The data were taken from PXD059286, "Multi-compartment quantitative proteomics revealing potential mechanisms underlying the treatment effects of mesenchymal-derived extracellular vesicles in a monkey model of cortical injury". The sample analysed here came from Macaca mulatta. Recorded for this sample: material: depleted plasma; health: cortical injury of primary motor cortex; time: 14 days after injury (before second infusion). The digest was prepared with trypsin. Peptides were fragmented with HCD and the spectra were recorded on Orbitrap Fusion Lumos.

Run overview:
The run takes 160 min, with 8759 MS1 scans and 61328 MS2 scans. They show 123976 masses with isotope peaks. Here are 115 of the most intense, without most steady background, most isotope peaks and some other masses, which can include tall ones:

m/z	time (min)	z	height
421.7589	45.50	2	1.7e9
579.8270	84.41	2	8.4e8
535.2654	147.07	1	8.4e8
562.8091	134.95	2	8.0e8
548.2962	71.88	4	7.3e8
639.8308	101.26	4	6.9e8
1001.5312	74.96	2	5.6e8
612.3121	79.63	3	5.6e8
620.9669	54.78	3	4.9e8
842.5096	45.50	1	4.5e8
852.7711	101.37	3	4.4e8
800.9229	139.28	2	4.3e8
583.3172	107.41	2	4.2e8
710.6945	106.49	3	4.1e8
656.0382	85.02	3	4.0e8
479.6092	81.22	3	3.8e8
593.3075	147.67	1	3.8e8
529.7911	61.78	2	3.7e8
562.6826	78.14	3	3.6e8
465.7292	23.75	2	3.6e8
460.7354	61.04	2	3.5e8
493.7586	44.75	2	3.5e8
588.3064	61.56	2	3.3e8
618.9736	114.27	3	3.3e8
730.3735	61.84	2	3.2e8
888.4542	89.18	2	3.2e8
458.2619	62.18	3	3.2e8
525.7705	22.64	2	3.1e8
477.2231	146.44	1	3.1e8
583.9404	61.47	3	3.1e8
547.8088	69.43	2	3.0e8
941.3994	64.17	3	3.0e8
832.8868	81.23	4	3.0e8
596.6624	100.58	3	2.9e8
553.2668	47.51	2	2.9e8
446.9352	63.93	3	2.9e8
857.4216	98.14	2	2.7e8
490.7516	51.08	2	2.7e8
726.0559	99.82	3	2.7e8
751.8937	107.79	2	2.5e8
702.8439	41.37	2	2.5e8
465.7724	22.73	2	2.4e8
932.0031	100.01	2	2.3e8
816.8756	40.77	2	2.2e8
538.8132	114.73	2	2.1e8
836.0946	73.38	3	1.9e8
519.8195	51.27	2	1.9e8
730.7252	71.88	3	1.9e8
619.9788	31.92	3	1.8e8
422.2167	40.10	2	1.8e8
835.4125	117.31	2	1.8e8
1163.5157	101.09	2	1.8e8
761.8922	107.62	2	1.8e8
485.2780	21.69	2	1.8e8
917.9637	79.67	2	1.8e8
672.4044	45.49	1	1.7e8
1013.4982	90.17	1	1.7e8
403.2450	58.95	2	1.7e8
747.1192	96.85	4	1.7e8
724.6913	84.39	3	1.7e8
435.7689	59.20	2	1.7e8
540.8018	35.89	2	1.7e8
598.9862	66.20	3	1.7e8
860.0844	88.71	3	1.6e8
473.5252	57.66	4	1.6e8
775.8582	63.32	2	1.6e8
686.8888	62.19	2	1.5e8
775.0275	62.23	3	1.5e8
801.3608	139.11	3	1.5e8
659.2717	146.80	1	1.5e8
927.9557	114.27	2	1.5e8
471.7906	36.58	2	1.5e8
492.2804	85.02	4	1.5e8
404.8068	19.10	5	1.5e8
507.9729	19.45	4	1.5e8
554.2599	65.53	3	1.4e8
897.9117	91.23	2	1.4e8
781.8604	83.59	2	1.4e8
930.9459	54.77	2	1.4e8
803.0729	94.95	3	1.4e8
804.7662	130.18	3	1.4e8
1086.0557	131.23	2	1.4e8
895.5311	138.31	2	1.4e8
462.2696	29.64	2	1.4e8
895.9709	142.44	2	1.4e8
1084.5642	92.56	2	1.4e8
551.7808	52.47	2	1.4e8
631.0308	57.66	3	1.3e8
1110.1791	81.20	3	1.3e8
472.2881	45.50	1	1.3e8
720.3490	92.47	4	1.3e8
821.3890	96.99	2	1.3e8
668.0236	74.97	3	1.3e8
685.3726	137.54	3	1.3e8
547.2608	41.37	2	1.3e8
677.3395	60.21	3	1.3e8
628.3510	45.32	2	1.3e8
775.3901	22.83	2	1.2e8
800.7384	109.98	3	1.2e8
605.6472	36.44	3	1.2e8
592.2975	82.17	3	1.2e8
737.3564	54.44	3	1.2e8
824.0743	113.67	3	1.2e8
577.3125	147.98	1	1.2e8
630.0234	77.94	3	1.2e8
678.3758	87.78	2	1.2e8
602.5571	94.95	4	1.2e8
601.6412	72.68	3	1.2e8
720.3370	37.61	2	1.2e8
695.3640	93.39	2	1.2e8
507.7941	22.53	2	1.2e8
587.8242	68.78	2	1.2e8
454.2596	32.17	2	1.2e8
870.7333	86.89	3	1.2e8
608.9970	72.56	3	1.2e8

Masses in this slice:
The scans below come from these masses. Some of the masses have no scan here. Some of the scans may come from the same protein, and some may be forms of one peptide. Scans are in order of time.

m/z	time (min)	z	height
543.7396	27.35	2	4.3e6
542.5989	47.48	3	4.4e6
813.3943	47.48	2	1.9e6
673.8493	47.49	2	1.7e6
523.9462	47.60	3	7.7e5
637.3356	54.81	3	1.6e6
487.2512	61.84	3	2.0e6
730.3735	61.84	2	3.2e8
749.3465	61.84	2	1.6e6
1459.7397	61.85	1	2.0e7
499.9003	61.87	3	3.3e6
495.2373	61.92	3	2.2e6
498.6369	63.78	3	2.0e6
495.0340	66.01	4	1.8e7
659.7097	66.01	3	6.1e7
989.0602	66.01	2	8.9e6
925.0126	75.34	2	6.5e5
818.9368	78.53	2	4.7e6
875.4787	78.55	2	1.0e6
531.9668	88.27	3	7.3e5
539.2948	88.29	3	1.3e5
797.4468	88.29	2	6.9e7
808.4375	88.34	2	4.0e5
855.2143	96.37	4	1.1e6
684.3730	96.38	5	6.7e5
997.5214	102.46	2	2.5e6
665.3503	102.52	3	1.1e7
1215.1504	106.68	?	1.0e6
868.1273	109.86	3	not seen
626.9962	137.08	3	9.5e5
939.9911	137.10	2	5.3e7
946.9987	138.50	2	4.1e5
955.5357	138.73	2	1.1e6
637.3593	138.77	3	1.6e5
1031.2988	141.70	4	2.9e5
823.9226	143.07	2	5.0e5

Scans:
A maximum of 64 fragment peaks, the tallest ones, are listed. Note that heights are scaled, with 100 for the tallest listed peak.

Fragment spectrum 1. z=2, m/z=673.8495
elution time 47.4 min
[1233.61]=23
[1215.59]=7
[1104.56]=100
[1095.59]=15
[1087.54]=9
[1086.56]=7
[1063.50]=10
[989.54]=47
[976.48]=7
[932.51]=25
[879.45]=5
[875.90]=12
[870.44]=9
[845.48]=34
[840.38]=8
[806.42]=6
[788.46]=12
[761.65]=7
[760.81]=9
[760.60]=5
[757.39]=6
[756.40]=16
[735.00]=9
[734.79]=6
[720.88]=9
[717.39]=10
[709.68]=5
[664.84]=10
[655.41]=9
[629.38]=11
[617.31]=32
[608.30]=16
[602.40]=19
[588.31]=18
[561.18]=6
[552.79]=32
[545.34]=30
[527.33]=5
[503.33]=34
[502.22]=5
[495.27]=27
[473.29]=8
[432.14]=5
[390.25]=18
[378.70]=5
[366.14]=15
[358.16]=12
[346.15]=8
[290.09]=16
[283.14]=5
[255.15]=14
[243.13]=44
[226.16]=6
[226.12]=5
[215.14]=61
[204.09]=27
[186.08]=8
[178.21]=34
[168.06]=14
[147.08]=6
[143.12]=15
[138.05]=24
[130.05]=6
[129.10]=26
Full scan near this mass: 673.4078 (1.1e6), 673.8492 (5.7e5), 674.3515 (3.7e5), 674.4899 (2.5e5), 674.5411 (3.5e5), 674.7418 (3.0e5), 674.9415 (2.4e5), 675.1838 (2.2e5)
Best hit: IEDGSGDAVLSRK, near certain
Source protein: Complement C3 (C3, H9EXI6)
Fragment matches: {"390.25": "y3+ +SRK", "503.33": "y4+ +L", "602.40": "y5+ +V", "788.46": "y7+ +DA", "845.48": "y8+ +G", "932.51": "y9+ +S", "989.54": "y10+ +G", "495.27": "y10++", "1104.56": "y11+ +D", "552.79": "y11++", "1233.61": "y12+ +E", "617.31": "y12++", "243.13": "b2+ +IE", "358.16": "b3+ +D", "502.22": "b5+ +GS", "129.10": "y1-H2O+", "1087.54": "y11-NH3+", "1215.59": "y12-H2O+", "608.30": "y12-H2O++", "215.14": "a2+", "664.84": "prec-H2O++"}

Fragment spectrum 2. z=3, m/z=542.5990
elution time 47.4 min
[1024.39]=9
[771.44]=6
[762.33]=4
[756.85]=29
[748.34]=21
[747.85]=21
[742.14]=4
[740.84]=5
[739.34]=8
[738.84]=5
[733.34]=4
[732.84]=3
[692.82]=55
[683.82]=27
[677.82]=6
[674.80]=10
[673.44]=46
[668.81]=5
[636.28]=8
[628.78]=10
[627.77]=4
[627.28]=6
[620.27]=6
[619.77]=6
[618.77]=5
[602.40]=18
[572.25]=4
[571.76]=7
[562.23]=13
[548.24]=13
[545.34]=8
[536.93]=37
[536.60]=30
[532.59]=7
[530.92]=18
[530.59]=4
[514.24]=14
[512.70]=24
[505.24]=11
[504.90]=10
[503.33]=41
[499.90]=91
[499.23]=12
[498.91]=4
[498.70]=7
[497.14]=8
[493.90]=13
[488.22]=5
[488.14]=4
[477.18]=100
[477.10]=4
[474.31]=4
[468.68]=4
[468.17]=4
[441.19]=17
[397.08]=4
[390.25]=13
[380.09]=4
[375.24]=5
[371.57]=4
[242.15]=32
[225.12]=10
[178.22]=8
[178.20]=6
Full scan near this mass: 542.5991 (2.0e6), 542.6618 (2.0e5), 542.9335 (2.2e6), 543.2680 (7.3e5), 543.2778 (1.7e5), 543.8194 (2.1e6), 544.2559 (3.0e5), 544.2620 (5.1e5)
Against scan 1, the neutral mass is about 279.09 Da heavier. Recurring here: that scan's y3+, y4+ and y5+. Shifted by that mass, divided by the ion's charge: scan 1's y12++ to 756.85 (y14++ here).
Best hit: IQIEDGSGDAVLSRK plus a calcium ion in place of two protons (+37.947 Da), site not determined, very likely
Source protein: Complement C3 (C3, H9EXI6)
Fragment matches: {"390.25": "y3+ +SRK", "503.33": "y4+ +L", "602.40": "y5+ +V", "673.44": "y6+ +A", "514.24": "y10++", "571.76": "y11++ +D", "636.28": "y12++ +E", "692.82": "y13++ +I", "756.85": "y14++ +Q", "504.90": "y14+++", "242.15": "b2+ +IQ", "1024.39": "b10+", "505.24": "y10-H2O++", "627.28": "y12-H2O++", "627.77": "y12-NH3++", "683.82": "y13-H2O++", "747.85": "y14-H2O++", "748.34": "y14-NH3++", "225.12": "b2-NH3+", "536.60": "prec-H2O+++", "536.93": "prec-NH3+++"}

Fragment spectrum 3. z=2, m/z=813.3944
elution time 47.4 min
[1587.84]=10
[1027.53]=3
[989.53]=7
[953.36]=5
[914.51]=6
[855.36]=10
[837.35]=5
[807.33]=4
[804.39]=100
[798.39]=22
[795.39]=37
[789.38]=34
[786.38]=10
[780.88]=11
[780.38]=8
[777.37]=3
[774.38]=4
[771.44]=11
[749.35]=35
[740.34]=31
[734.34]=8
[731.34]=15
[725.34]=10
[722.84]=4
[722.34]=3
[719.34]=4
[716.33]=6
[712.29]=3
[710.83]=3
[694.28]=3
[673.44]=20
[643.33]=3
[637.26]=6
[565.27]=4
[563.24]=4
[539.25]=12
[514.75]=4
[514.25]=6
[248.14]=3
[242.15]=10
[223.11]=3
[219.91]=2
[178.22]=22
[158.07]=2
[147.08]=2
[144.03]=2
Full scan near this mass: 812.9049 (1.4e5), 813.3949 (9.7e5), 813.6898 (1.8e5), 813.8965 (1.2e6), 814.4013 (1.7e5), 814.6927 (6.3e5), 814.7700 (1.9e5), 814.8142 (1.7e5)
Best hit: IQIEDGSGDAVLSRK with a calcium ion in place of two protons (+37.947 Da); the site is not settled, long shot
Source protein: Complement C3 (C3, H9EXI6), if the peptide is right
Fragment matches: {"673.44": "y6+", "989.53": "y10+", "242.15": "b2+ +IQ", "637.26": "b5+ +IE(ca)D", "694.28": "b6+ +G", "953.36": "b9+ +SGD", "740.34": "b14++", "771.44": "y7-NH3+", "914.51": "y9-H2O+", "731.34": "b14-H2O++", "804.39": "prec-H2O++"}

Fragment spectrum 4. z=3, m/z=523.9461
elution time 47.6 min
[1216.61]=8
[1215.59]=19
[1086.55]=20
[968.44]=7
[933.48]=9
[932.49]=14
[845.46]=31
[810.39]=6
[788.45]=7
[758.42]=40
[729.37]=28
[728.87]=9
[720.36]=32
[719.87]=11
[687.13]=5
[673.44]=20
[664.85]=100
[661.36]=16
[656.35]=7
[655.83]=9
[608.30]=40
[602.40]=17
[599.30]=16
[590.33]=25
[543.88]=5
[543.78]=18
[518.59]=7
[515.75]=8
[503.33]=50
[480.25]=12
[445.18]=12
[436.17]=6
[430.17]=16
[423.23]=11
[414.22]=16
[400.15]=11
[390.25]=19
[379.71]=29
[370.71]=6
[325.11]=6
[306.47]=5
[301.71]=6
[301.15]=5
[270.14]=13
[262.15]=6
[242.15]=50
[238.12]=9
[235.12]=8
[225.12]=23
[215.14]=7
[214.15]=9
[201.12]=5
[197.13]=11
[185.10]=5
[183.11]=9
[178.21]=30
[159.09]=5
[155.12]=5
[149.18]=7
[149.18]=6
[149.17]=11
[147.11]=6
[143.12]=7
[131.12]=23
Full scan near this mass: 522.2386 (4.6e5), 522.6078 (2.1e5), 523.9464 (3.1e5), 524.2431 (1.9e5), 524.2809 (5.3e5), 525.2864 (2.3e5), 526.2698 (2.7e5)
Best hit: IQIEDGSGD(-h2o)AVLSRK, long shot or IQIEDGS(-h2o)GDAVLSRK, long shot or IQIED(-h2o)GSGDAVLSRK, long shot
These differ only in where the modification sits.
Source protein: Complement C3 (C3, H9EXI6)
Fragment matches, taking the likeliest candidate: {"147.11": "y1+ +K", "390.25": "y3+ +SR", "503.33": "y4+ +L", "602.40": "y5+ +V", "301.71": "y5++", "673.44": "y6+ +A", "1086.55": "y11+", "543.78": "y11++", "1215.59": "y12+ +E", "608.30": "y12++", "664.85": "y13++ +I", "728.87": "y14++ +Q", "242.15": "b2+ +IQ", "599.30": "b5+ +IED", "968.44": "b10+", "655.83": "y13-H2O++", "719.87": "y14-H2O++", "720.36": "y14-NH3++", "225.12": "b2-NH3+", "214.15": "a2+", "183.11": "int. LS-H2O", "201.12": "int. LS"}

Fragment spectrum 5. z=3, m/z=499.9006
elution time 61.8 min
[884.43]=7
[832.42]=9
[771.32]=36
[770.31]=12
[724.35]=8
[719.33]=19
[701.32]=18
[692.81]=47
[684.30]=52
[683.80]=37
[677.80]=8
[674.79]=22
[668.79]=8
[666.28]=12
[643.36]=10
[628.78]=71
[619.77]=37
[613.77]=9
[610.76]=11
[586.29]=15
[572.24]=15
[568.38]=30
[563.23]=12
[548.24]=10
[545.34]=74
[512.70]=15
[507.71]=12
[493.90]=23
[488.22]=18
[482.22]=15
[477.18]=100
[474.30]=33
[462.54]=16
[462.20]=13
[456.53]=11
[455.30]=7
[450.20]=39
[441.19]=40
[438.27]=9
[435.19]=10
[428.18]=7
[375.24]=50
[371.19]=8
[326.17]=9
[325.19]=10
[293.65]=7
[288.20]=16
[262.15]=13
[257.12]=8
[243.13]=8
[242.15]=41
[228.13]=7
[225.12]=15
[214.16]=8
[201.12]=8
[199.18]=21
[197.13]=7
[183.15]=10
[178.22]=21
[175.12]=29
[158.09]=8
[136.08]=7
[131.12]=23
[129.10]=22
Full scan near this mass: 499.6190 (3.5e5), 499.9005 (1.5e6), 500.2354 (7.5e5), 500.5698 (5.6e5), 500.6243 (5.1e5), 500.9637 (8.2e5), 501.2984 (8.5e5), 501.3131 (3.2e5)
Compared with scan 2, the neutral mass is about 128.10 Da lighter. Recurring here: that scan's b2+. Shifted by that mass, divided by the ion's charge: that scan's y3+ to 262.15 (y2+ here), y4+ to 375.24 (y3+ here), y5+ to 474.30 (y4+ here), y6+ to 545.34 (y5+ here), y11++ to 507.71 (y10++ here).
Best hit: IQIEDGSGDAVLSR plus a calcium ion in place of two protons (+37.947 Da), site not determined, very likely
Source protein: Complement C3 (C3, H9EXI6)
Fragment matches: {"175.12": "y1+ +R", "262.15": "y2+ +S", "375.24": "y3+ +L", "474.30": "y4+ +V", "545.34": "y5+ +A", "507.71": "y10++", "572.24": "y11++ +E", "628.78": "y12++ +I", "692.81": "y13++ +Q", "462.20": "y13+++", "242.15": "b2+ +IQ", "158.09": "y1-NH3+", "563.23": "y11-H2O++", "619.77": "y12-H2O++", "683.80": "y13-H2O++", "684.30": "y13-NH3++", "225.12": "b2-NH3+", "214.16": "a2+", "493.90": "prec-H2O+++", "201.12": "int. LS", "243.13": "int. IE", "371.19": "int. QIE", "462.54": "y13+++ M+1"}

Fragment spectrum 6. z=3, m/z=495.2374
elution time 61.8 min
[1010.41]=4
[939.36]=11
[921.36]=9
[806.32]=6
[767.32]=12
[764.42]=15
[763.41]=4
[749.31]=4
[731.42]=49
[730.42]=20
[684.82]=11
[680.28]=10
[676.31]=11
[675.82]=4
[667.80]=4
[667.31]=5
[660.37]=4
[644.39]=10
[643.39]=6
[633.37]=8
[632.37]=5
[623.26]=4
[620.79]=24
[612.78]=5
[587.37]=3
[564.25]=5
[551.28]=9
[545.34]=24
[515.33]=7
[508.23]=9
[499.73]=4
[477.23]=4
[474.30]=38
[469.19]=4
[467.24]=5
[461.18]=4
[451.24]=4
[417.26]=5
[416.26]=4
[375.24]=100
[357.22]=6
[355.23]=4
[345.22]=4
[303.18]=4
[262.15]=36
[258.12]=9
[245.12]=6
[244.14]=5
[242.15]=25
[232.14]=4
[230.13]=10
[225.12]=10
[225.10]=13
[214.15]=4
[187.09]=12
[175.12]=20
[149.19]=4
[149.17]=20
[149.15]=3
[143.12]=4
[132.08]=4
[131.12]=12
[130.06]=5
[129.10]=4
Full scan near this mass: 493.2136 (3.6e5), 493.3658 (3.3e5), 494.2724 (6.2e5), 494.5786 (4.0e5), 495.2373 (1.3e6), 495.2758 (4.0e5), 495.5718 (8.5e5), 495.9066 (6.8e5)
Compared with scan 5, this peptide measures about 13.99 Da lighter. The peaks in common include that scan's b2+, y1+, y2+, y3+, y4+ and y5+.
Best hit: IQIEDGSGDAVLSR and an aluminium ion in place of three protons (+23.958 Da), position not fixed by the fragments, very likely
Source protein: Complement C3 (C3, H9EXI6)
Fragment matches: {"175.12": "y1+ +R", "262.15": "y2+ +S", "375.24": "y3+ +L", "474.30": "y4+ +V", "545.34": "y5+ +A", "660.37": "y6+ +D", "242.15": "b2+ +IQ", "355.23": "b3+ +I", "508.23": "b4+ +E(al)", "623.26": "b5+ +D", "680.28": "b6+ +G", "767.32": "b7+ +S", "939.36": "b9+ +GD", "1010.41": "b10+ +A", "244.14": "y2-H2O+", "245.12": "y2-NH3+", "357.22": "y3-H2O+", "225.12": "b2-NH3+", "749.31": "b7-H2O+", "806.32": "b8-H2O+", "921.36": "b9-H2O+", "214.15": "a2+"}

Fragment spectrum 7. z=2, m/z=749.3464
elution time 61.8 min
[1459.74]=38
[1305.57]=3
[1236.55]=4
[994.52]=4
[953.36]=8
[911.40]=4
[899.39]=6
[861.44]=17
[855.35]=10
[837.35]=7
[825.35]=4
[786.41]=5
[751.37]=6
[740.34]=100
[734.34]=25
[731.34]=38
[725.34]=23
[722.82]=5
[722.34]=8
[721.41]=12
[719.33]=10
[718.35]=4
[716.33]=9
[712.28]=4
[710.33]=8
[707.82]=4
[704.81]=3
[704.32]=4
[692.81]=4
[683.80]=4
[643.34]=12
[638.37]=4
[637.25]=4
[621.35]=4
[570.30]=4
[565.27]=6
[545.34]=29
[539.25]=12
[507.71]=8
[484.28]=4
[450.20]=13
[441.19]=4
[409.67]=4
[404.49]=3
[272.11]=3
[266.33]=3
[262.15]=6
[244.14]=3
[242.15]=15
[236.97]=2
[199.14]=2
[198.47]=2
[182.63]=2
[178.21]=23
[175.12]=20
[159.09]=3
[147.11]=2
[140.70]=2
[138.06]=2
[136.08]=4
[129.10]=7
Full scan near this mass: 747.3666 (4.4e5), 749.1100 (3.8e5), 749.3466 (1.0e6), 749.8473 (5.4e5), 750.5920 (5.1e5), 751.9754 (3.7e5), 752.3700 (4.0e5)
The same neutral mass as scan 5, at another charge and at about the same time. The peaks in common include that scan's b2+, y1+, y2+, y5+, y10++ and y13++.
Best hit: IQIEDGSGDAVLSR with a calcium ion in place of two protons (+37.947 Da) (unlocalised), very likely
Source protein: Complement C3 (C3, H9EXI6)
Fragment matches: {"175.12": "y1+ +R", "262.15": "y2+ +S", "545.34": "y5+ +AVL", "861.44": "y9+", "507.71": "y10++ +D(ca)", "692.81": "y13++ +QIE", "242.15": "b2+ +IQ", "484.28": "b4+ +IE", "637.25": "b5+ +D(ca)", "953.36": "b9+", "1236.55": "b12+ +AVL", "244.14": "y2-H2O+", "643.34": "y6-NH3+", "786.41": "y8-H2O+", "683.80": "y13-H2O++", "1305.57": "b13-H2O+", "740.34": "prec-H2O++"}

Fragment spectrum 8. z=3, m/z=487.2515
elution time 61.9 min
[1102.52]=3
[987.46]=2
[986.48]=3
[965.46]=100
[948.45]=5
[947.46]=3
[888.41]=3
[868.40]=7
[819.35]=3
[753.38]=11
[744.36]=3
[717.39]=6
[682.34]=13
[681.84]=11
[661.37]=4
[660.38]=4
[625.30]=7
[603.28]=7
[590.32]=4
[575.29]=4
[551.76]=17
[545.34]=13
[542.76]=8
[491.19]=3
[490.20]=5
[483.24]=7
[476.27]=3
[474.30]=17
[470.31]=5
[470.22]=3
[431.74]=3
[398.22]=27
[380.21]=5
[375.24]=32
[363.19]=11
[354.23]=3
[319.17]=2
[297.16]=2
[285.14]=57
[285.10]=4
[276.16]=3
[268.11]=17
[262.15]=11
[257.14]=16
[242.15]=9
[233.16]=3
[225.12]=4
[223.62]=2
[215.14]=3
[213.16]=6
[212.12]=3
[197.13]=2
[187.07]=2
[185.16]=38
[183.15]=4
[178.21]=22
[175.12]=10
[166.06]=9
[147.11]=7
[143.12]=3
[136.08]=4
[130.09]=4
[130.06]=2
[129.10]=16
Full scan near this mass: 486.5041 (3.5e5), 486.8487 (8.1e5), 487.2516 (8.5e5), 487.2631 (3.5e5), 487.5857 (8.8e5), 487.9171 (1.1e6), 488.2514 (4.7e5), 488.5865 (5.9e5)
Relative to scan 6, this peptide measures about 23.96 Da lighter. Recurring here: scan 6's b2+, y1+, y2+, y3+, y4+ and y5+.
Best hit: IQIEDGSGDAVLSR, near certain
Source protein: Complement C3 (C3, H9EXI6)
Fragment matches: {"175.12": "y1+ +R", "262.15": "y2+ +S", "375.24": "y3+ +L", "474.30": "y4+ +V", "545.34": "y5+ +A", "717.39": "y7+ +GD", "242.15": "b2+ +IQ", "225.12": "b2-NH3+"}

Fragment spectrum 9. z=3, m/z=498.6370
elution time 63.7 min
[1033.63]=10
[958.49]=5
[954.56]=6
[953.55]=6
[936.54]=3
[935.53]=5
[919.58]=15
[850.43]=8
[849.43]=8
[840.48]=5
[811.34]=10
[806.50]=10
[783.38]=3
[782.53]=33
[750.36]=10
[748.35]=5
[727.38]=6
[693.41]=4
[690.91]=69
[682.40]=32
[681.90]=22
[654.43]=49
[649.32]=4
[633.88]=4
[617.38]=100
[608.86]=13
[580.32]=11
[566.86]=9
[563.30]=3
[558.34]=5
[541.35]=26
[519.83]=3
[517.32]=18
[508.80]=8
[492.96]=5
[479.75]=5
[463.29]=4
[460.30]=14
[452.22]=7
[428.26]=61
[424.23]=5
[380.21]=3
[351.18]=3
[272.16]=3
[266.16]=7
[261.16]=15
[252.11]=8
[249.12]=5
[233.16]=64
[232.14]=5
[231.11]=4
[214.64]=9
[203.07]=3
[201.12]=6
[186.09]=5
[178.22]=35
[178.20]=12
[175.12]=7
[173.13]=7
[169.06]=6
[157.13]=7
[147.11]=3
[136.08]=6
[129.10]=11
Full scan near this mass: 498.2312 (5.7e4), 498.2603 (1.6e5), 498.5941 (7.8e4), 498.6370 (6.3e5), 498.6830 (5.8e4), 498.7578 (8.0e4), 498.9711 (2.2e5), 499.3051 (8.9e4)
Best hit: IFTVNHKLLPVGR, near certain
Source protein: Complement C3 (C3, H9EXI6)
Fragment matches: {"175.12": "y1+ +R", "232.14": "y2+ +G", "428.26": "y4+ +PV", "214.64": "y4++", "541.35": "y5+ +L", "654.43": "y6+ +L", "782.53": "y7+ +K", "919.58": "y8+ +H", "460.30": "y8++", "1033.63": "y9+ +N", "517.32": "y9++", "566.86": "y10++ +V", "617.38": "y11++ +T", "690.91": "y12++ +F", "261.16": "b2+ +IF", "953.55": "b8+", "508.80": "y9-NH3++", "558.34": "y10-NH3++", "608.86": "y11-NH3++", "681.90": "y12-H2O++", "682.40": "y12-NH3++", "233.16": "a2+", "492.96": "prec-NH3+++", "173.13": "int. TV-CO", "201.12": "int. TV", "231.11": "int. FT-H2O", "249.12": "int. FT", "252.11": "int. NH", "266.16": "int. HK", "351.18": "int. VNH", "380.21": "int. NHK", "452.22": "int. TVNH", "954.56": "b8+ M+1"}

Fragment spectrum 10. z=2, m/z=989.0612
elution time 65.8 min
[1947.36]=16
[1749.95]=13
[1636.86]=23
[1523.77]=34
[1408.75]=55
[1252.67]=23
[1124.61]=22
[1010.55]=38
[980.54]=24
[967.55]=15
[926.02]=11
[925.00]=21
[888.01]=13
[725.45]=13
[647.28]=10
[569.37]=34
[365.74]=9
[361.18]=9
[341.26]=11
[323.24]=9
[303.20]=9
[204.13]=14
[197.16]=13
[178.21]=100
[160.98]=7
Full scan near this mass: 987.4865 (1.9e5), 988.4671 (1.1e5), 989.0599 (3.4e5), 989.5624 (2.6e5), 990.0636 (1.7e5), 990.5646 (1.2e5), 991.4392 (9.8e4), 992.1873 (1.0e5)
Best hit: KVLLDGVQNPRPEDLVGK, near certain
Source protein: Complement C3 (C3, H9EXI6)
Fragment matches: {"204.13": "y2+ +GK", "303.20": "y3+ +V", "1010.55": "y9+", "1124.61": "y10+ +N", "1252.67": "y11+ +Q", "1408.75": "y13+ +GV", "1523.77": "y14+ +D", "1636.86": "y15+ +L", "1749.95": "y16+ +L", "925.00": "y17++ +V", "341.26": "b3+ +KVL", "569.37": "b5+ +LD", "725.45": "b7+ +GV", "967.55": "b9+ +QN", "323.24": "b3-H2O+", "980.54": "prec-NH3++"}

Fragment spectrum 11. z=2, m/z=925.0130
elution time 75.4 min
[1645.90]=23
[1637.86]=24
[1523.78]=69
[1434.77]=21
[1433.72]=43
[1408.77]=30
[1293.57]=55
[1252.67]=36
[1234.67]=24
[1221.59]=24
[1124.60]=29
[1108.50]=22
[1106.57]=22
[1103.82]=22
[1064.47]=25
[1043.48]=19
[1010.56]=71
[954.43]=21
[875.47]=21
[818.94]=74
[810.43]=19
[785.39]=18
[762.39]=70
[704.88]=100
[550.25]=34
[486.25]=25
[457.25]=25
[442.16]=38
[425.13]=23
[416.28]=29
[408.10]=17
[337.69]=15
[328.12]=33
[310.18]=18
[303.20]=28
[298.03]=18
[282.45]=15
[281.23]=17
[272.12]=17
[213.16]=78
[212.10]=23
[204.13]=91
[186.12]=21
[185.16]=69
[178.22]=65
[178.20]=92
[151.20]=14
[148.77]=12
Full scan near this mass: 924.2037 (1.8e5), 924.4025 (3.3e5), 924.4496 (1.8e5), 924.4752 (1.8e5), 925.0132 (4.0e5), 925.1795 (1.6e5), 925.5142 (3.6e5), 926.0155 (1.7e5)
Against scan 10, this peptide measures about 128.10 Da lighter. Shared peaks include scan 10's y2+, y3+, y9+, y10+, y11+, y13+ and y14+. Shifted by that mass: scan 10's b3+ to 213.16 (b2+ here).
Best hit: VLLDGVQNPRPEDLVGK, near certain
Source protein: Complement C3 (C3, H9EXI6)
Fragment matches: {"204.13": "y2+ +GK", "303.20": "y3+ +V", "416.28": "y4+ +L", "1010.56": "y9+", "1124.60": "y10+ +N", "1252.67": "y11+ +Q", "1408.77": "y13+ +GV", "704.88": "y13++", "1523.78": "y14+ +D", "762.39": "y14++", "818.94": "y15++ +L", "875.47": "y16++ +L", "213.16": "b2+ +VL", "1433.72": "b13+", "1645.90": "b15+ +LV", "186.12": "y2-H2O+", "1234.67": "y11-H2O+", "810.43": "y15-NH3++", "185.16": "a2+", "212.10": "int. NP", "272.12": "int. DGV"}

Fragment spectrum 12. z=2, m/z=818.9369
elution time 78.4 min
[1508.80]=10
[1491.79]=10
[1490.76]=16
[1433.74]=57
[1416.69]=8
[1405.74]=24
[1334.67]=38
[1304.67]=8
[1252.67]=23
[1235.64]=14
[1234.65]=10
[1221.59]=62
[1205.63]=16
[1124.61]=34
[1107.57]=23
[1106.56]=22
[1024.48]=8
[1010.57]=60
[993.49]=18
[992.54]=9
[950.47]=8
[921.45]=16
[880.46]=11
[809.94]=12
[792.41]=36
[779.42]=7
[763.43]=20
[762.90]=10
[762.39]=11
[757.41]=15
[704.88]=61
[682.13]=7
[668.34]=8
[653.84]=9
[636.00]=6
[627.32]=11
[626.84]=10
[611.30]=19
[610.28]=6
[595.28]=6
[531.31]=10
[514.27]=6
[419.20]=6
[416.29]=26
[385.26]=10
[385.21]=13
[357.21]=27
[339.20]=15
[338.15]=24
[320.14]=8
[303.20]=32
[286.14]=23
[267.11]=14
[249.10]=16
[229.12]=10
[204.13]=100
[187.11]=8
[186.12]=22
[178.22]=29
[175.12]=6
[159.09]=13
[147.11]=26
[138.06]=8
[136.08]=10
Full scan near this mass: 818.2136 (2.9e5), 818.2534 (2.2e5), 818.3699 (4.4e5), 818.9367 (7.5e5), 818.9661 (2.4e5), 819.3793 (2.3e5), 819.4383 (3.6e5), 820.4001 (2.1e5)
Relative to scan 11, this peptide measures about 212.15 Da lighter. Recurring here: that scan's y2+, y3+, y4+, y9+, y10+, y11+, y13++ and y14++. Moved by the same mass: that scan's b13+ to 1221.59 (b11+ here), b15+ to 1433.74 (b13+ here).
Best hit: LDGVQNPRPEDLVGK, near certain
Source protein: Complement C3 (C3, H9EXI6)
Fragment matches: {"147.11": "y1+ +K", "204.13": "y2+ +G", "303.20": "y3+ +V", "416.29": "y4+ +L", "531.31": "y5+ +D", "757.41": "y7+ +PE", "1010.57": "y9+ +PR", "1124.61": "y10+ +N", "1252.67": "y11+ +Q", "626.84": "y11++", "704.88": "y13++ +GV", "762.39": "y14++ +D", "229.12": "b2+ +LD", "286.14": "b3+ +G", "385.21": "b4+ +V", "880.46": "b8+", "1106.56": "b10+ +PE", "1221.59": "b11+ +D", "611.30": "b11++", "1334.67": "b12+ +L", "1433.74": "b13+ +V", "1490.76": "b14+ +G", "186.12": "y2-H2O+", "187.11": "y2-NH3+", "992.54": "y9-H2O+", "1234.65": "y11-H2O+", "1235.64": "y11-NH3+", "610.28": "b6-NH3+", "357.21": "a4+", "1405.74": "a13+", "809.94": "prec-H2O++", "595.28": "int. PRPED", "1107.57": "b10+ M+1"}

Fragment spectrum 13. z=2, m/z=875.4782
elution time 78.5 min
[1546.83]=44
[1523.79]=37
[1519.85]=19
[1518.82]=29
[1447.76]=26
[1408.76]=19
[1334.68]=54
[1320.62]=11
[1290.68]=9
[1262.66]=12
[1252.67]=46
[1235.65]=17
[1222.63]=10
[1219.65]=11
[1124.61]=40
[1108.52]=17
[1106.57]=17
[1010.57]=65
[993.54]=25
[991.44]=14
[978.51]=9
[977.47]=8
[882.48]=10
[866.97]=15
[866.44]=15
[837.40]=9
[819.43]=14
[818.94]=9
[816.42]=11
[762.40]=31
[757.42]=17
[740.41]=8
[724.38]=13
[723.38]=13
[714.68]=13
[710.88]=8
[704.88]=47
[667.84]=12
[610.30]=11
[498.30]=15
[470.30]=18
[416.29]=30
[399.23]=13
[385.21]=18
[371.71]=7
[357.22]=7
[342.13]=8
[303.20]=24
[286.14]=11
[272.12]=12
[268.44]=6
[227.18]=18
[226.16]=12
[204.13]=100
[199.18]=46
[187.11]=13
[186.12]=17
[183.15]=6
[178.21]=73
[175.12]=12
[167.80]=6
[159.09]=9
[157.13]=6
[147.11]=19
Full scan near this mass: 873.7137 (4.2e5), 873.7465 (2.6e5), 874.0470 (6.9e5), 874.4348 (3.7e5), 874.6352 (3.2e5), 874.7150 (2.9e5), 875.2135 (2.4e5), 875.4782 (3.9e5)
Compared with scan 11, this peptide measures about 99.07 Da lighter. Recurring here: scan 11's y9+, y10+, y11+, y13+, y13++, y14+, y14++ and y15++. Shifted by that mass: scan 11's b13+ to 1334.68 (b12+ here), b15+ to 1546.83 (b14+ here).
Best hit: LLDGVQNPRPEDLVGK, near certain
Source protein: Complement C3 (C3, H9EXI6)
Fragment matches: {"147.11": "y1+ +K", "204.13": "y2+ +G", "303.20": "y3+ +V", "416.29": "y4+ +L", "757.42": "y7+ +PED", "1010.57": "y9+ +PR", "1124.61": "y10+ +N", "1252.67": "y11+ +Q", "1408.76": "y13+ +GV", "704.88": "y13++", "1523.79": "y14+ +D", "762.40": "y14++", "818.94": "y15++ +L", "227.18": "b2+ +LL", "399.23": "b4+ +DG", "498.30": "b5+ +V", "1219.65": "b11+", "1334.68": "b12+ +D", "667.84": "b12++", "1447.76": "b13+ +L", "724.38": "b13++", "1546.83": "b14+ +V", "186.12": "y2-H2O+", "187.11": "y2-NH3+", "1235.65": "y11-NH3+", "723.38": "b7-NH3+", "819.43": "b8-H2O+", "199.18": "a2+", "470.30": "a5+", "866.97": "prec-NH3++", "272.12": "int. DGV", "286.14": "int. LDG", "342.13": "int. PED", "385.21": "int. LDGV"}

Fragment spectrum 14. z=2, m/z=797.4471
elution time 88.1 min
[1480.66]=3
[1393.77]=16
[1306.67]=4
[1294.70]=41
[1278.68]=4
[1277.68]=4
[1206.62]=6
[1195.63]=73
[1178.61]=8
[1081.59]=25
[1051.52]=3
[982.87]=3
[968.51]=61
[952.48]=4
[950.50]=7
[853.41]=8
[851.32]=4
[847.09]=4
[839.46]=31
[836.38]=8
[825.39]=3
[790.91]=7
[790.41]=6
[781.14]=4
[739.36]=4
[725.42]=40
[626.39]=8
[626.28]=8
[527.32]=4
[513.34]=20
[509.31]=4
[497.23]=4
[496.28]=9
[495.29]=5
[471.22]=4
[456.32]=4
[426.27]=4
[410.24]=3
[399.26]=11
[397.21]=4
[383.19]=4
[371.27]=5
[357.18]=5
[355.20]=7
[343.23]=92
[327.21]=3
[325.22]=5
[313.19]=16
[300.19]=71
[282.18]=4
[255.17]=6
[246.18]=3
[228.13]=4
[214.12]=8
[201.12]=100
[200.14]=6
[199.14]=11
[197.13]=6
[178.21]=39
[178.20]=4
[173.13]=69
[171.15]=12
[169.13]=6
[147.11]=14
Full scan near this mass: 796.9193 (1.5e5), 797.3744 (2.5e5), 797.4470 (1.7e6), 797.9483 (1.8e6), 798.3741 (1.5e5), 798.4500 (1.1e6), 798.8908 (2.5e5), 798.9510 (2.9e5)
Best hit: TVVVNIENPDGIPVK, near certain
Source protein: Complement C3 (C3, H9EXI6)
Fragment matches: {"147.11": "y1+ +K", "246.18": "y2+ +V", "343.23": "y3+ +P", "456.32": "y4+ +I", "513.34": "y5+ +G", "725.42": "y7+ +PD", "839.46": "y8+ +N", "968.51": "y9+ +E", "1081.59": "y10+ +I", "1195.63": "y11+ +N", "1294.70": "y12+ +V", "1393.77": "y13+ +V", "201.12": "b2+ +TV", "300.19": "b3+ +V", "399.26": "b4+ +V", "626.39": "b6+ +NI", "325.22": "y3-H2O+", "950.50": "y9-H2O+", "1178.61": "y11-NH3+", "1277.68": "y12-NH3+", "282.18": "b3-H2O+", "495.29": "b5-H2O+", "496.28": "b5-NH3+", "173.13": "a2+", "371.27": "a4+", "169.13": "int. PV-CO", "171.15": "int. VV-CO", "197.13": "int. PV", "199.14": "int. VV", "200.14": "int. NI-CO", "214.12": "int. VN", "228.13": "int. NI", "313.19": "int. VVN", "327.21": "int. VNI", "357.18": "int. NIE", "383.19": "int. PDGI", "426.27": "int. VVNI", "1278.68": "y12-NH3+ M+1"}

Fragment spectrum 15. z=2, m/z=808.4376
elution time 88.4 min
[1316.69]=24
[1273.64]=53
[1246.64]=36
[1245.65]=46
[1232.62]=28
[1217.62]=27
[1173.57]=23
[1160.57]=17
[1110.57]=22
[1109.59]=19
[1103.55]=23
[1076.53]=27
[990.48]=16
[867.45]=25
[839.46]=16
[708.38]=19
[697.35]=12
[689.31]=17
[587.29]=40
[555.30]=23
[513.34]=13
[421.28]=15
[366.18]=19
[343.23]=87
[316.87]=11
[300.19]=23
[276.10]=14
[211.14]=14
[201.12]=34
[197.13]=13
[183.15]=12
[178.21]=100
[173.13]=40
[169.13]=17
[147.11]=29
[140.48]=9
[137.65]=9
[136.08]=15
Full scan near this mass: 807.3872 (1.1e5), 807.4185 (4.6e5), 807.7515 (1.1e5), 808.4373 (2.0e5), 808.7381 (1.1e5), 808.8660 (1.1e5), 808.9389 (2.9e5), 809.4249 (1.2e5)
Relative to scan 14, this peptide measures about 21.98 Da heavier. Shared peaks include scan 14's b2+, b3+, y1+, y3+, y5+ and y8+. Moved by the same mass: scan 14's y9+ to 990.48, y11+ to 1217.62, y12+ to 1316.69.
Best hit: TVVVNIENPDGIPVK plus a sodium ion in place of a proton (+21.982 Da), site not determined, very likely
Source protein: Complement C3 (C3, H9EXI6)
Fragment matches: {"147.11": "y1+ +K", "343.23": "y3+ +PV", "513.34": "y5+ +GI", "839.46": "y8+ +NPD", "990.48": "y9+ +E(na)", "1217.62": "y11+ +NI", "1316.69": "y12+ +V", "708.38": "y13++ +V", "201.12": "b2+ +TV", "300.19": "b3+ +V", "1103.55": "b10+", "1160.57": "b11+ +G", "1273.64": "b12+ +I", "173.13": "a2+", "1245.65": "a12+", "169.13": "int. PV-CO", "183.15": "int. IP-CO", "197.13": "int. PV", "211.14": "int. IP"}

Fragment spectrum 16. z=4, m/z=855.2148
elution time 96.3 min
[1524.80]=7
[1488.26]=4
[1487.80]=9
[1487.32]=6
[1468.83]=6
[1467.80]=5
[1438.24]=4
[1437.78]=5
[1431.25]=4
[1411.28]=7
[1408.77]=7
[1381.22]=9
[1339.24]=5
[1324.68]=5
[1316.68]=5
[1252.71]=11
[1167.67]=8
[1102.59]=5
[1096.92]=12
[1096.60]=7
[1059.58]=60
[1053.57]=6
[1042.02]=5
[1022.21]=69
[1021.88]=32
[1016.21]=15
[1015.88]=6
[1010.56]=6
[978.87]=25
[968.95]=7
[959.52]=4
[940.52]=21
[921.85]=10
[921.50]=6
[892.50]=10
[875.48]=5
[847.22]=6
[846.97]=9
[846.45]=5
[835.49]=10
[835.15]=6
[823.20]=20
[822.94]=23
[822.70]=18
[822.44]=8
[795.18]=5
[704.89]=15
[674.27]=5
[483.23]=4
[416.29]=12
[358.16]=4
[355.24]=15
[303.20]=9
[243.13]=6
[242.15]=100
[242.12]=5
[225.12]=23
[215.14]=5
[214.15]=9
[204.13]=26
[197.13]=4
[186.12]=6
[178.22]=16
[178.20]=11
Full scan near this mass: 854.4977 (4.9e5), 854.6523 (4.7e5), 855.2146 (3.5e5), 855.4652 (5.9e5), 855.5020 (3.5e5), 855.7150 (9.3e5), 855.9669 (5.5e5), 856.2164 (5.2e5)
Compared with scan 10, the neutral mass is about 1440.72 Da heavier. Shared peaks include scan 10's y2+, y3+, y9+ and y13+.
Best hit: IQIEDGSGDAVLSRKVLLDGVQNPRPEDLVGK, very likely
Source protein: Complement C3 (C3, H9EXI6)
Fragment matches: {"204.13": "y2+ +GK", "303.20": "y3+ +V", "416.29": "y4+ +L", "1010.56": "y9+", "1408.77": "y13+", "704.89": "y13++", "875.48": "y16++ +LLD", "835.15": "y23+++", "892.50": "y25+++ +GD", "940.52": "y27+++ +GS", "1467.80": "y28++ +D", "978.87": "y28+++", "1021.88": "y29+++ +E", "1059.58": "y30+++ +I", "242.15": "b2+ +IQ", "355.24": "b3+ +I", "186.12": "y2-H2O+", "225.12": "b2-NH3+", "214.15": "a2+", "358.16": "int. IED", "835.49": "y23+++ M+1", "1022.21": "y29+++ M+1"}

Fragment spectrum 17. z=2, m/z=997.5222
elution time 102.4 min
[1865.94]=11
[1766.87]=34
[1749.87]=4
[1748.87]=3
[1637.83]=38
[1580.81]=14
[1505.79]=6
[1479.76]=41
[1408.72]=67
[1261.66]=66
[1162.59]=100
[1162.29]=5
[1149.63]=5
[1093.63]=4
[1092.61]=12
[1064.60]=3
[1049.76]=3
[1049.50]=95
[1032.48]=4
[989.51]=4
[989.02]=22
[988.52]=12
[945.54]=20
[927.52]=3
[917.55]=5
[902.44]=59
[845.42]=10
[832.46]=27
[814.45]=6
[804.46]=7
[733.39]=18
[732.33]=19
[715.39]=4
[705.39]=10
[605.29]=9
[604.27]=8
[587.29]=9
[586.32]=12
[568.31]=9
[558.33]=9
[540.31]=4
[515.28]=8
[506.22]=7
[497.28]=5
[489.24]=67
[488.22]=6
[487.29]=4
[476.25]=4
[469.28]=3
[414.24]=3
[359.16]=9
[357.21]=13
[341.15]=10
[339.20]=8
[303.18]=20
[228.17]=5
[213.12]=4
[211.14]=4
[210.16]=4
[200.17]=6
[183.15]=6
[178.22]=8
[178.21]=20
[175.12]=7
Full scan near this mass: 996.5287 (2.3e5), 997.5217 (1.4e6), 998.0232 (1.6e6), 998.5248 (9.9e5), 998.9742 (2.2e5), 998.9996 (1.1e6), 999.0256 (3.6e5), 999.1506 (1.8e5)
Best hit: KVEGTAFVIFGIQDGEQR, near certain
Source protein: Complement C3 (C3, H9EXI6)
Fragment matches: {"175.12": "y1+ +R", "303.18": "y2+ +Q", "489.24": "y4+ +GE", "604.27": "y5+ +D", "732.33": "y6+ +Q", "845.42": "y7+ +I", "902.44": "y8+ +G", "1049.50": "y9+ +F", "1162.59": "y10+ +I", "1261.66": "y11+ +V", "1408.72": "y12+ +F", "1479.76": "y13+ +A", "1580.81": "y14+ +T", "1637.83": "y15+ +G", "1766.87": "y16+ +E", "1865.94": "y17+ +V", "228.17": "b2+ +KV", "357.21": "b3+ +E", "414.24": "b4+ +G", "515.28": "b5+ +T", "586.32": "b6+ +A", "733.39": "b7+ +F", "832.46": "b8+ +V", "945.54": "b9+ +I", "1092.61": "b10+ +F", "1149.63": "b11+ +G", "1505.79": "b14+ +IQD", "1032.48": "y9-NH3+", "1748.87": "y16-H2O+", "210.16": "b2-H2O+", "211.14": "b2-NH3+", "339.20": "b3-H2O+", "497.28": "b5-H2O+", "568.31": "b6-H2O+", "814.45": "b8-H2O+", "200.17": "a2+", "487.29": "a5+", "558.33": "a6+", "705.39": "a7+", "804.46": "a8+", "917.55": "a9+", "988.52": "prec-H2O++", "989.02": "prec-NH3++", "359.16": "int. EGTA", "1749.87": "y16-H2O+ M+1"}

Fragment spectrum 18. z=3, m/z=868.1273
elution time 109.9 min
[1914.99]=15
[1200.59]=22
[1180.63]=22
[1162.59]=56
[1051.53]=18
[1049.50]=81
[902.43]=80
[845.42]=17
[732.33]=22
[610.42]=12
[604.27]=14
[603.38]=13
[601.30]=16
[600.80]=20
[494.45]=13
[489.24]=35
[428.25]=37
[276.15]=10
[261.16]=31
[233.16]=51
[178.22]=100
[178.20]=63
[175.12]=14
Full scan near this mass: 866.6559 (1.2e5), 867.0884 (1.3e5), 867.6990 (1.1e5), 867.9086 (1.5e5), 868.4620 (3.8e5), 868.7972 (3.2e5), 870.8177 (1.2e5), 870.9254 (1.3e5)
Against scan 17, this peptide measures about 608.33 Da heavier. Recurring here: scan 17's y1+, y4+, y5+, y6+, y7+, y8+, y9+ and y10+.
Best hit: FLYGKKVEGTAFVIFGIQDGEQR, very likely
Source protein: Complement C3 (C3, H9EXI6)
Fragment matches: {"175.12": "y1+ +R", "489.24": "y4+ +GEQ", "604.27": "y5+ +D", "732.33": "y6+ +Q", "845.42": "y7+ +I", "902.43": "y8+ +G", "1049.50": "y9+ +F", "1162.59": "y10+ +I", "261.16": "b2+ +FL", "233.16": "a2+"}

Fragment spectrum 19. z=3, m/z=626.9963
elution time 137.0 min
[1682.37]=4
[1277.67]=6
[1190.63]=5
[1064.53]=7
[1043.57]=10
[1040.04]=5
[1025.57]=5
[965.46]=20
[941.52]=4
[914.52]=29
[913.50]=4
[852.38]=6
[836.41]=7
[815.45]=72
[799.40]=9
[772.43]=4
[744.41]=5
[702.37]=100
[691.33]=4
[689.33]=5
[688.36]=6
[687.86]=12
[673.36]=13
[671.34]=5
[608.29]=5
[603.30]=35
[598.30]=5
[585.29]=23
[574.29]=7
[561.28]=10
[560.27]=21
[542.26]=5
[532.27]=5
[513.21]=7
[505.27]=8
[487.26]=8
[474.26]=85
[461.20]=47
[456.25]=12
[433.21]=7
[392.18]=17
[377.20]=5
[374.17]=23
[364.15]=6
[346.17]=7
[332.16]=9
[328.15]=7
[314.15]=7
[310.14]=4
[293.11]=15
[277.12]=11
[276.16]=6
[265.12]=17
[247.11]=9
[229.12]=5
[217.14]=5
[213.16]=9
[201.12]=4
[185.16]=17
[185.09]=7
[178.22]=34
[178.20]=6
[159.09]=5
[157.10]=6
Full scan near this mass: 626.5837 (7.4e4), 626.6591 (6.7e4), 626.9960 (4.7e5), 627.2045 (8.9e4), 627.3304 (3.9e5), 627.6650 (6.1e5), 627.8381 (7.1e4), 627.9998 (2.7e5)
Best hit: EYVLPSFEVIVEPTEK, near certain
Source protein: Complement C3 (C3, H9EXI6)
Fragment matches: {"276.16": "y2+ +EK", "377.20": "y3+ +T", "474.26": "y4+ +P", "603.30": "y5+ +E", "702.37": "y6+ +V", "815.45": "y7+ +I", "914.52": "y8+ +V", "1043.57": "y9+ +E", "1190.63": "y10+ +F", "1277.67": "y11+ +S", "687.86": "y12++ +P", "744.41": "y13++ +L", "293.11": "b2+ +EY", "392.18": "b3+ +V", "505.27": "b4+ +L", "836.41": "b7+ +PSF", "965.46": "b8+ +E", "1064.53": "b9+ +V", "456.25": "y4-H2O+", "229.12": "y4-NH3++", "585.29": "y5-H2O+", "374.17": "b3-H2O+", "487.26": "b4-H2O+", "671.34": "b6-H2O+", "265.12": "a2+", "157.10": "int. PS-CO", "185.09": "int. PS", "185.16": "int. VL-CO", "213.16": "int. VL", "277.12": "int. FE", "310.14": "int. EPT-H2O", "314.15": "int. PSF-H2O", "328.15": "int. EPT", "332.16": "int. PSF", "364.15": "int. SFE", "461.20": "int. PSFE", "560.27": "int. PSFEV", "673.36": "int. PSFEVI"}

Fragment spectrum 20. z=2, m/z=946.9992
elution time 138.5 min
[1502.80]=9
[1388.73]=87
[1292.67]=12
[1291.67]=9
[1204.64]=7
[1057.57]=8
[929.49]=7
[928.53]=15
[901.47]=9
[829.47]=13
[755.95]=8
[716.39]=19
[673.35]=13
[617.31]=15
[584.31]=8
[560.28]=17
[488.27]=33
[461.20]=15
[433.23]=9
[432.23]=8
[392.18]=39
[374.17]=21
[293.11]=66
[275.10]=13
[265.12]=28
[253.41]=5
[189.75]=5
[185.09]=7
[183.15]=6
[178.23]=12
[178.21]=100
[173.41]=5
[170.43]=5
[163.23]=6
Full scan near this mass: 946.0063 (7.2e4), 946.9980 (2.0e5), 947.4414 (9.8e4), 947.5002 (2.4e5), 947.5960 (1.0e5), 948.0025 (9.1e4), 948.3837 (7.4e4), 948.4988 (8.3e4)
Against scan 19, this peptide measures about 14.02 Da heavier. The peaks in common include that scan's b2+ and b3+. Moved by the same mass: scan 19's y4+ to 488.27, y5+ to 617.31, y6+ to 716.39, y7+ to 829.47, y8+ to 928.53.
Best hit: EYVLPSFEVIVEPTE(me)K, likely or EYVLPSFEVIVEPTEK(me), long shot
These differ only in where the modification sits.
Source protein: Complement C3 (C3, H9EXI6)
Fragment matches, taking the likeliest candidate: {"488.27": "y4+", "617.31": "y5+ +E", "716.39": "y6+ +V", "829.47": "y7+ +I", "928.53": "y8+ +V", "1057.57": "y9+ +E", "1204.64": "y10+ +F", "1291.67": "y11+ +S", "1388.73": "y12+ +P", "293.11": "b2+ +EY", "392.18": "b3+ +V", "1502.80": "b13+", "275.10": "b2-H2O+", "374.17": "b3-H2O+", "584.31": "b5-H2O+", "265.12": "a2+", "185.09": "int. PS", "461.20": "int. PSFE", "673.35": "int. PSFEVI", "1292.67": "y11+ M+1"}

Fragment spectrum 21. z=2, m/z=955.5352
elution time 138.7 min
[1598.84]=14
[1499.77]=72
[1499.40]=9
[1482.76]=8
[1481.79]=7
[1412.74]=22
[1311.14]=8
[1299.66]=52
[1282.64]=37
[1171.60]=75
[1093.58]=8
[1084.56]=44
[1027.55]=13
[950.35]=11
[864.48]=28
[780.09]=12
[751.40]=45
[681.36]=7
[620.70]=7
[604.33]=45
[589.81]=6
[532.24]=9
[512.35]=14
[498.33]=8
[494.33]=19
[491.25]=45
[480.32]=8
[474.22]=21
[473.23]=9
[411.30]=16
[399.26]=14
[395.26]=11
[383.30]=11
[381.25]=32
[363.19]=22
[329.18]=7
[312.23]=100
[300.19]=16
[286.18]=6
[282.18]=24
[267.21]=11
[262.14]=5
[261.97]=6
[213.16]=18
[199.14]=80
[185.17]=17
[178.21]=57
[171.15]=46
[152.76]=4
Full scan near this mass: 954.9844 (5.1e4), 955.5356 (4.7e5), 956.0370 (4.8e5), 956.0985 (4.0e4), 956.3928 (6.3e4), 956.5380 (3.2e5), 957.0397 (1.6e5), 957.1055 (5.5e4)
Best hit: VVLVSLQSGYLFIQTDK, near certain
Source protein: Complement C3 (C3, H9EXI6)
Fragment matches: {"262.14": "y2+ +DK", "363.19": "y3+ +T", "491.25": "y4+ +Q", "604.33": "y5+ +I", "751.40": "y6+ +F", "864.48": "y7+ +L", "1027.55": "y8+ +Y", "1084.56": "y9+ +G", "1171.60": "y10+ +S", "1299.66": "y11+ +Q", "1412.74": "y12+ +L", "1499.77": "y13+ +S", "1598.84": "y14+ +V", "199.14": "b2+ +VV", "312.23": "b3+ +L", "411.30": "b4+ +V", "498.33": "b5+ +S", "473.23": "y4-H2O+", "474.22": "y4-NH3+", "1282.64": "y11-NH3+", "1482.76": "y13-NH3+", "480.32": "b5-H2O+", "171.15": "a2+", "383.30": "a4+", "185.17": "int. VL-CO", "213.16": "int. VL", "282.18": "int. LVS-H2O", "300.19": "int. LVS", "329.18": "int. SLQ", "399.26": "int. VLVS"}

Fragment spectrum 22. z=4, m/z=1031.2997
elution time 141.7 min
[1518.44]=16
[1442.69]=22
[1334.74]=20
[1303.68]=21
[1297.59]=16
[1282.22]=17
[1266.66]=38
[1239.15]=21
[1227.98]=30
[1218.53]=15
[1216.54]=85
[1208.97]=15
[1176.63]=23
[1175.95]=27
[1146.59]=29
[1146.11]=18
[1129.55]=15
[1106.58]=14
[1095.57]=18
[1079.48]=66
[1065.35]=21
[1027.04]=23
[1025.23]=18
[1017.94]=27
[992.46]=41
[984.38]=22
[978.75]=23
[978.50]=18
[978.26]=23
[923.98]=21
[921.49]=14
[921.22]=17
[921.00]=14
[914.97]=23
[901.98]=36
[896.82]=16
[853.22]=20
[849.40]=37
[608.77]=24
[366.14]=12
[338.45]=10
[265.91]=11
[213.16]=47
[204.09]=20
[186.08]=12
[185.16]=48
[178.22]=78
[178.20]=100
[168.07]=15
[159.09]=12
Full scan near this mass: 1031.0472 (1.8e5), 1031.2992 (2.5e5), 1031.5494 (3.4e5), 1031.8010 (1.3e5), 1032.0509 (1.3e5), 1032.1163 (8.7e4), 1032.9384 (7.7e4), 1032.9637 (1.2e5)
Best hit: VLLDGVQNPRPEDLVGKSLYVSVTVILHSGSDMVQAER via the M+1 peak, toss-up
Source protein: Complement C3 (C3, H9EXI6), if the peptide is right
Fragment matches: {"992.46": "y9+", "1079.48": "y10+ +S", "1216.54": "y11+ +H", "608.77": "y11++", "914.97": "y17++", "896.82": "y25+++", "1303.68": "y36+++", "213.16": "b2+ +VL", "185.16": "a2+"}

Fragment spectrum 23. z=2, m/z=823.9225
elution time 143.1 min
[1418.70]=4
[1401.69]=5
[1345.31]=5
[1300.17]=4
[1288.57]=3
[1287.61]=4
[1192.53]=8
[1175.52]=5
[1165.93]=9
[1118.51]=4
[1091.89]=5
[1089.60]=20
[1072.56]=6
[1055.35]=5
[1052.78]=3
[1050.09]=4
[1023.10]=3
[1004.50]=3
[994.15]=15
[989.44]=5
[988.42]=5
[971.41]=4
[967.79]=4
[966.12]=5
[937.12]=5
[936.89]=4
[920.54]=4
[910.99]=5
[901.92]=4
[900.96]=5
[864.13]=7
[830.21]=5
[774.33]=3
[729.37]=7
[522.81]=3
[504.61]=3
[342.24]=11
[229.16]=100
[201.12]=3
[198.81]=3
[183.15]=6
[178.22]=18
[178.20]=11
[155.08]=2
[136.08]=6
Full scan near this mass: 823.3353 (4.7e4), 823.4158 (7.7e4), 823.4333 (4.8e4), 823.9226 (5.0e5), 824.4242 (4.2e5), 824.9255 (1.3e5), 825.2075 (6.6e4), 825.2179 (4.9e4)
Best hit: QDSLSSQNQFGILPL, very likely
Source protein: Complement C3 (C3, H9EXI6)
Fragment matches: {"229.16": "y2+ +PL", "342.24": "y3+ +L", "1192.53": "b11+", "1418.70": "b13+ +IL", "971.41": "b9-NH3+", "201.12": "int. SL"}

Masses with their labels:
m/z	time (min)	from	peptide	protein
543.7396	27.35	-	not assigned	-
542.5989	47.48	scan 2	IQIEDGSGDAVLSRK, carrying a calcium ion in place of two protons (+37.947 Da) at an undetermined site	Complement C3 (H9EXI6)
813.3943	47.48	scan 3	IQIEDGSGDAVLSRK + a calcium ion in place of two protons (+37.947 Da) (site open) (only a guess)	Complement C3 (H9EXI6), if the peptide is right
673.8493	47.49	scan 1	IEDGSGDAVLSRK	Complement C3 (H9EXI6)
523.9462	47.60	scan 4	IQIEDGSGD(-h2o)AVLSRK (site uncertain)	Complement C3 (H9EXI6)
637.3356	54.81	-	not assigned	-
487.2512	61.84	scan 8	IQIEDGSGDAVLSR	Complement C3 (H9EXI6)
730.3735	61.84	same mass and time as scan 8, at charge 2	IQIEDGSGDAVLSR	Complement C3 (H9EXI6)
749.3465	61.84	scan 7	IQIEDGSGDAVLSR with a calcium ion in place of two protons (+37.947 Da) (unlocalised)	Complement C3 (H9EXI6)
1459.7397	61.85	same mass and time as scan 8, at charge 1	IQIEDGSGDAVLSR	Complement C3 (H9EXI6)
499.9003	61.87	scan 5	IQIEDGSGDAVLSR + a calcium ion in place of two protons (+37.947 Da) (site open)	Complement C3 (H9EXI6)
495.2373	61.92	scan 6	IQIEDGSGDAVLSR and an aluminium ion in place of three protons (+23.958 Da), position not fixed by the fragments	Complement C3 (H9EXI6)
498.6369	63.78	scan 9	IFTVNHKLLPVGR	Complement C3 (H9EXI6)
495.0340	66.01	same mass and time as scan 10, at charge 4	KVLLDGVQNPRPEDLVGK	Complement C3 (H9EXI6)
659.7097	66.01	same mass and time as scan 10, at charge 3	KVLLDGVQNPRPEDLVGK	Complement C3 (H9EXI6)
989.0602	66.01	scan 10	KVLLDGVQNPRPEDLVGK	Complement C3 (H9EXI6)
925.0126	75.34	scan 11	VLLDGVQNPRPEDLVGK	Complement C3 (H9EXI6)
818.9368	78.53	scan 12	LDGVQNPRPEDLVGK	Complement C3 (H9EXI6)
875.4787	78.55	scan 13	LLDGVQNPRPEDLVGK	Complement C3 (H9EXI6)
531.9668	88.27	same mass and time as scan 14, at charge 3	TVVVNIENPDGIPVK	Complement C3 (H9EXI6)
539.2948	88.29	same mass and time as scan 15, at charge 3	TVVVNIENPDGIPVK plus a sodium ion in place of a proton (+21.982 Da), site not determined	Complement C3 (H9EXI6)
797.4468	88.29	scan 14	TVVVNIENPDGIPVK	Complement C3 (H9EXI6)
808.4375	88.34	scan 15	TVVVNIENPDGIPVK and a sodium ion in place of a proton (+21.982 Da), position not fixed by the fragments	Complement C3 (H9EXI6)
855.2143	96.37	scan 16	IQIEDGSGDAVLSRKVLLDGVQNPRPEDLVGK	Complement C3 (H9EXI6)
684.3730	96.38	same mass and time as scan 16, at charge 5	IQIEDGSGDAVLSRKVLLDGVQNPRPEDLVGK	Complement C3 (H9EXI6)
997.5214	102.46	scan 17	KVEGTAFVIFGIQDGEQR	Complement C3 (H9EXI6)
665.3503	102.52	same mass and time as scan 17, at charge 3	KVEGTAFVIFGIQDGEQR	Complement C3 (H9EXI6)
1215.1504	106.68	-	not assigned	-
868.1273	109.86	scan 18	FLYGKKVEGTAFVIFGIQDGEQR	Complement C3 (H9EXI6)
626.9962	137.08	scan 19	EYVLPSFEVIVEPTEK	Complement C3 (H9EXI6)
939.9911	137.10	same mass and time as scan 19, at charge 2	EYVLPSFEVIVEPTEK	Complement C3 (H9EXI6)
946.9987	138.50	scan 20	EYVLPSFEVIVEPTE(me)K (site uncertain)	Complement C3 (H9EXI6)
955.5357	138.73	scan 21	VVLVSLQSGYLFIQTDK	Complement C3 (H9EXI6)
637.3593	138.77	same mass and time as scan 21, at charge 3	VVLVSLQSGYLFIQTDK	Complement C3 (H9EXI6)
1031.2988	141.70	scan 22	VLLDGVQNPRPEDLVGKSLYVSVTVILHSGSDMVQAER via the M+1 peak (uncertain)	Complement C3 (H9EXI6), if the peptide is right
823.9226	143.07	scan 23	QDSLSSQNQFGILPL	Complement C3 (H9EXI6)

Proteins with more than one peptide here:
- Scans 1, 2, 4, 5, 6, 7, 8, 9, 10, 11, 12, 13, 14, 15, 16, 17, 18, 19, 20, 21 and 23: 15 peptides of Complement C3 (C3, H9EXI6). These scans cover residues 120-136, 149-191, 226-241, 259-281 and 291-322 of its 1663 residues. Scans 3 and 22 may belong here too.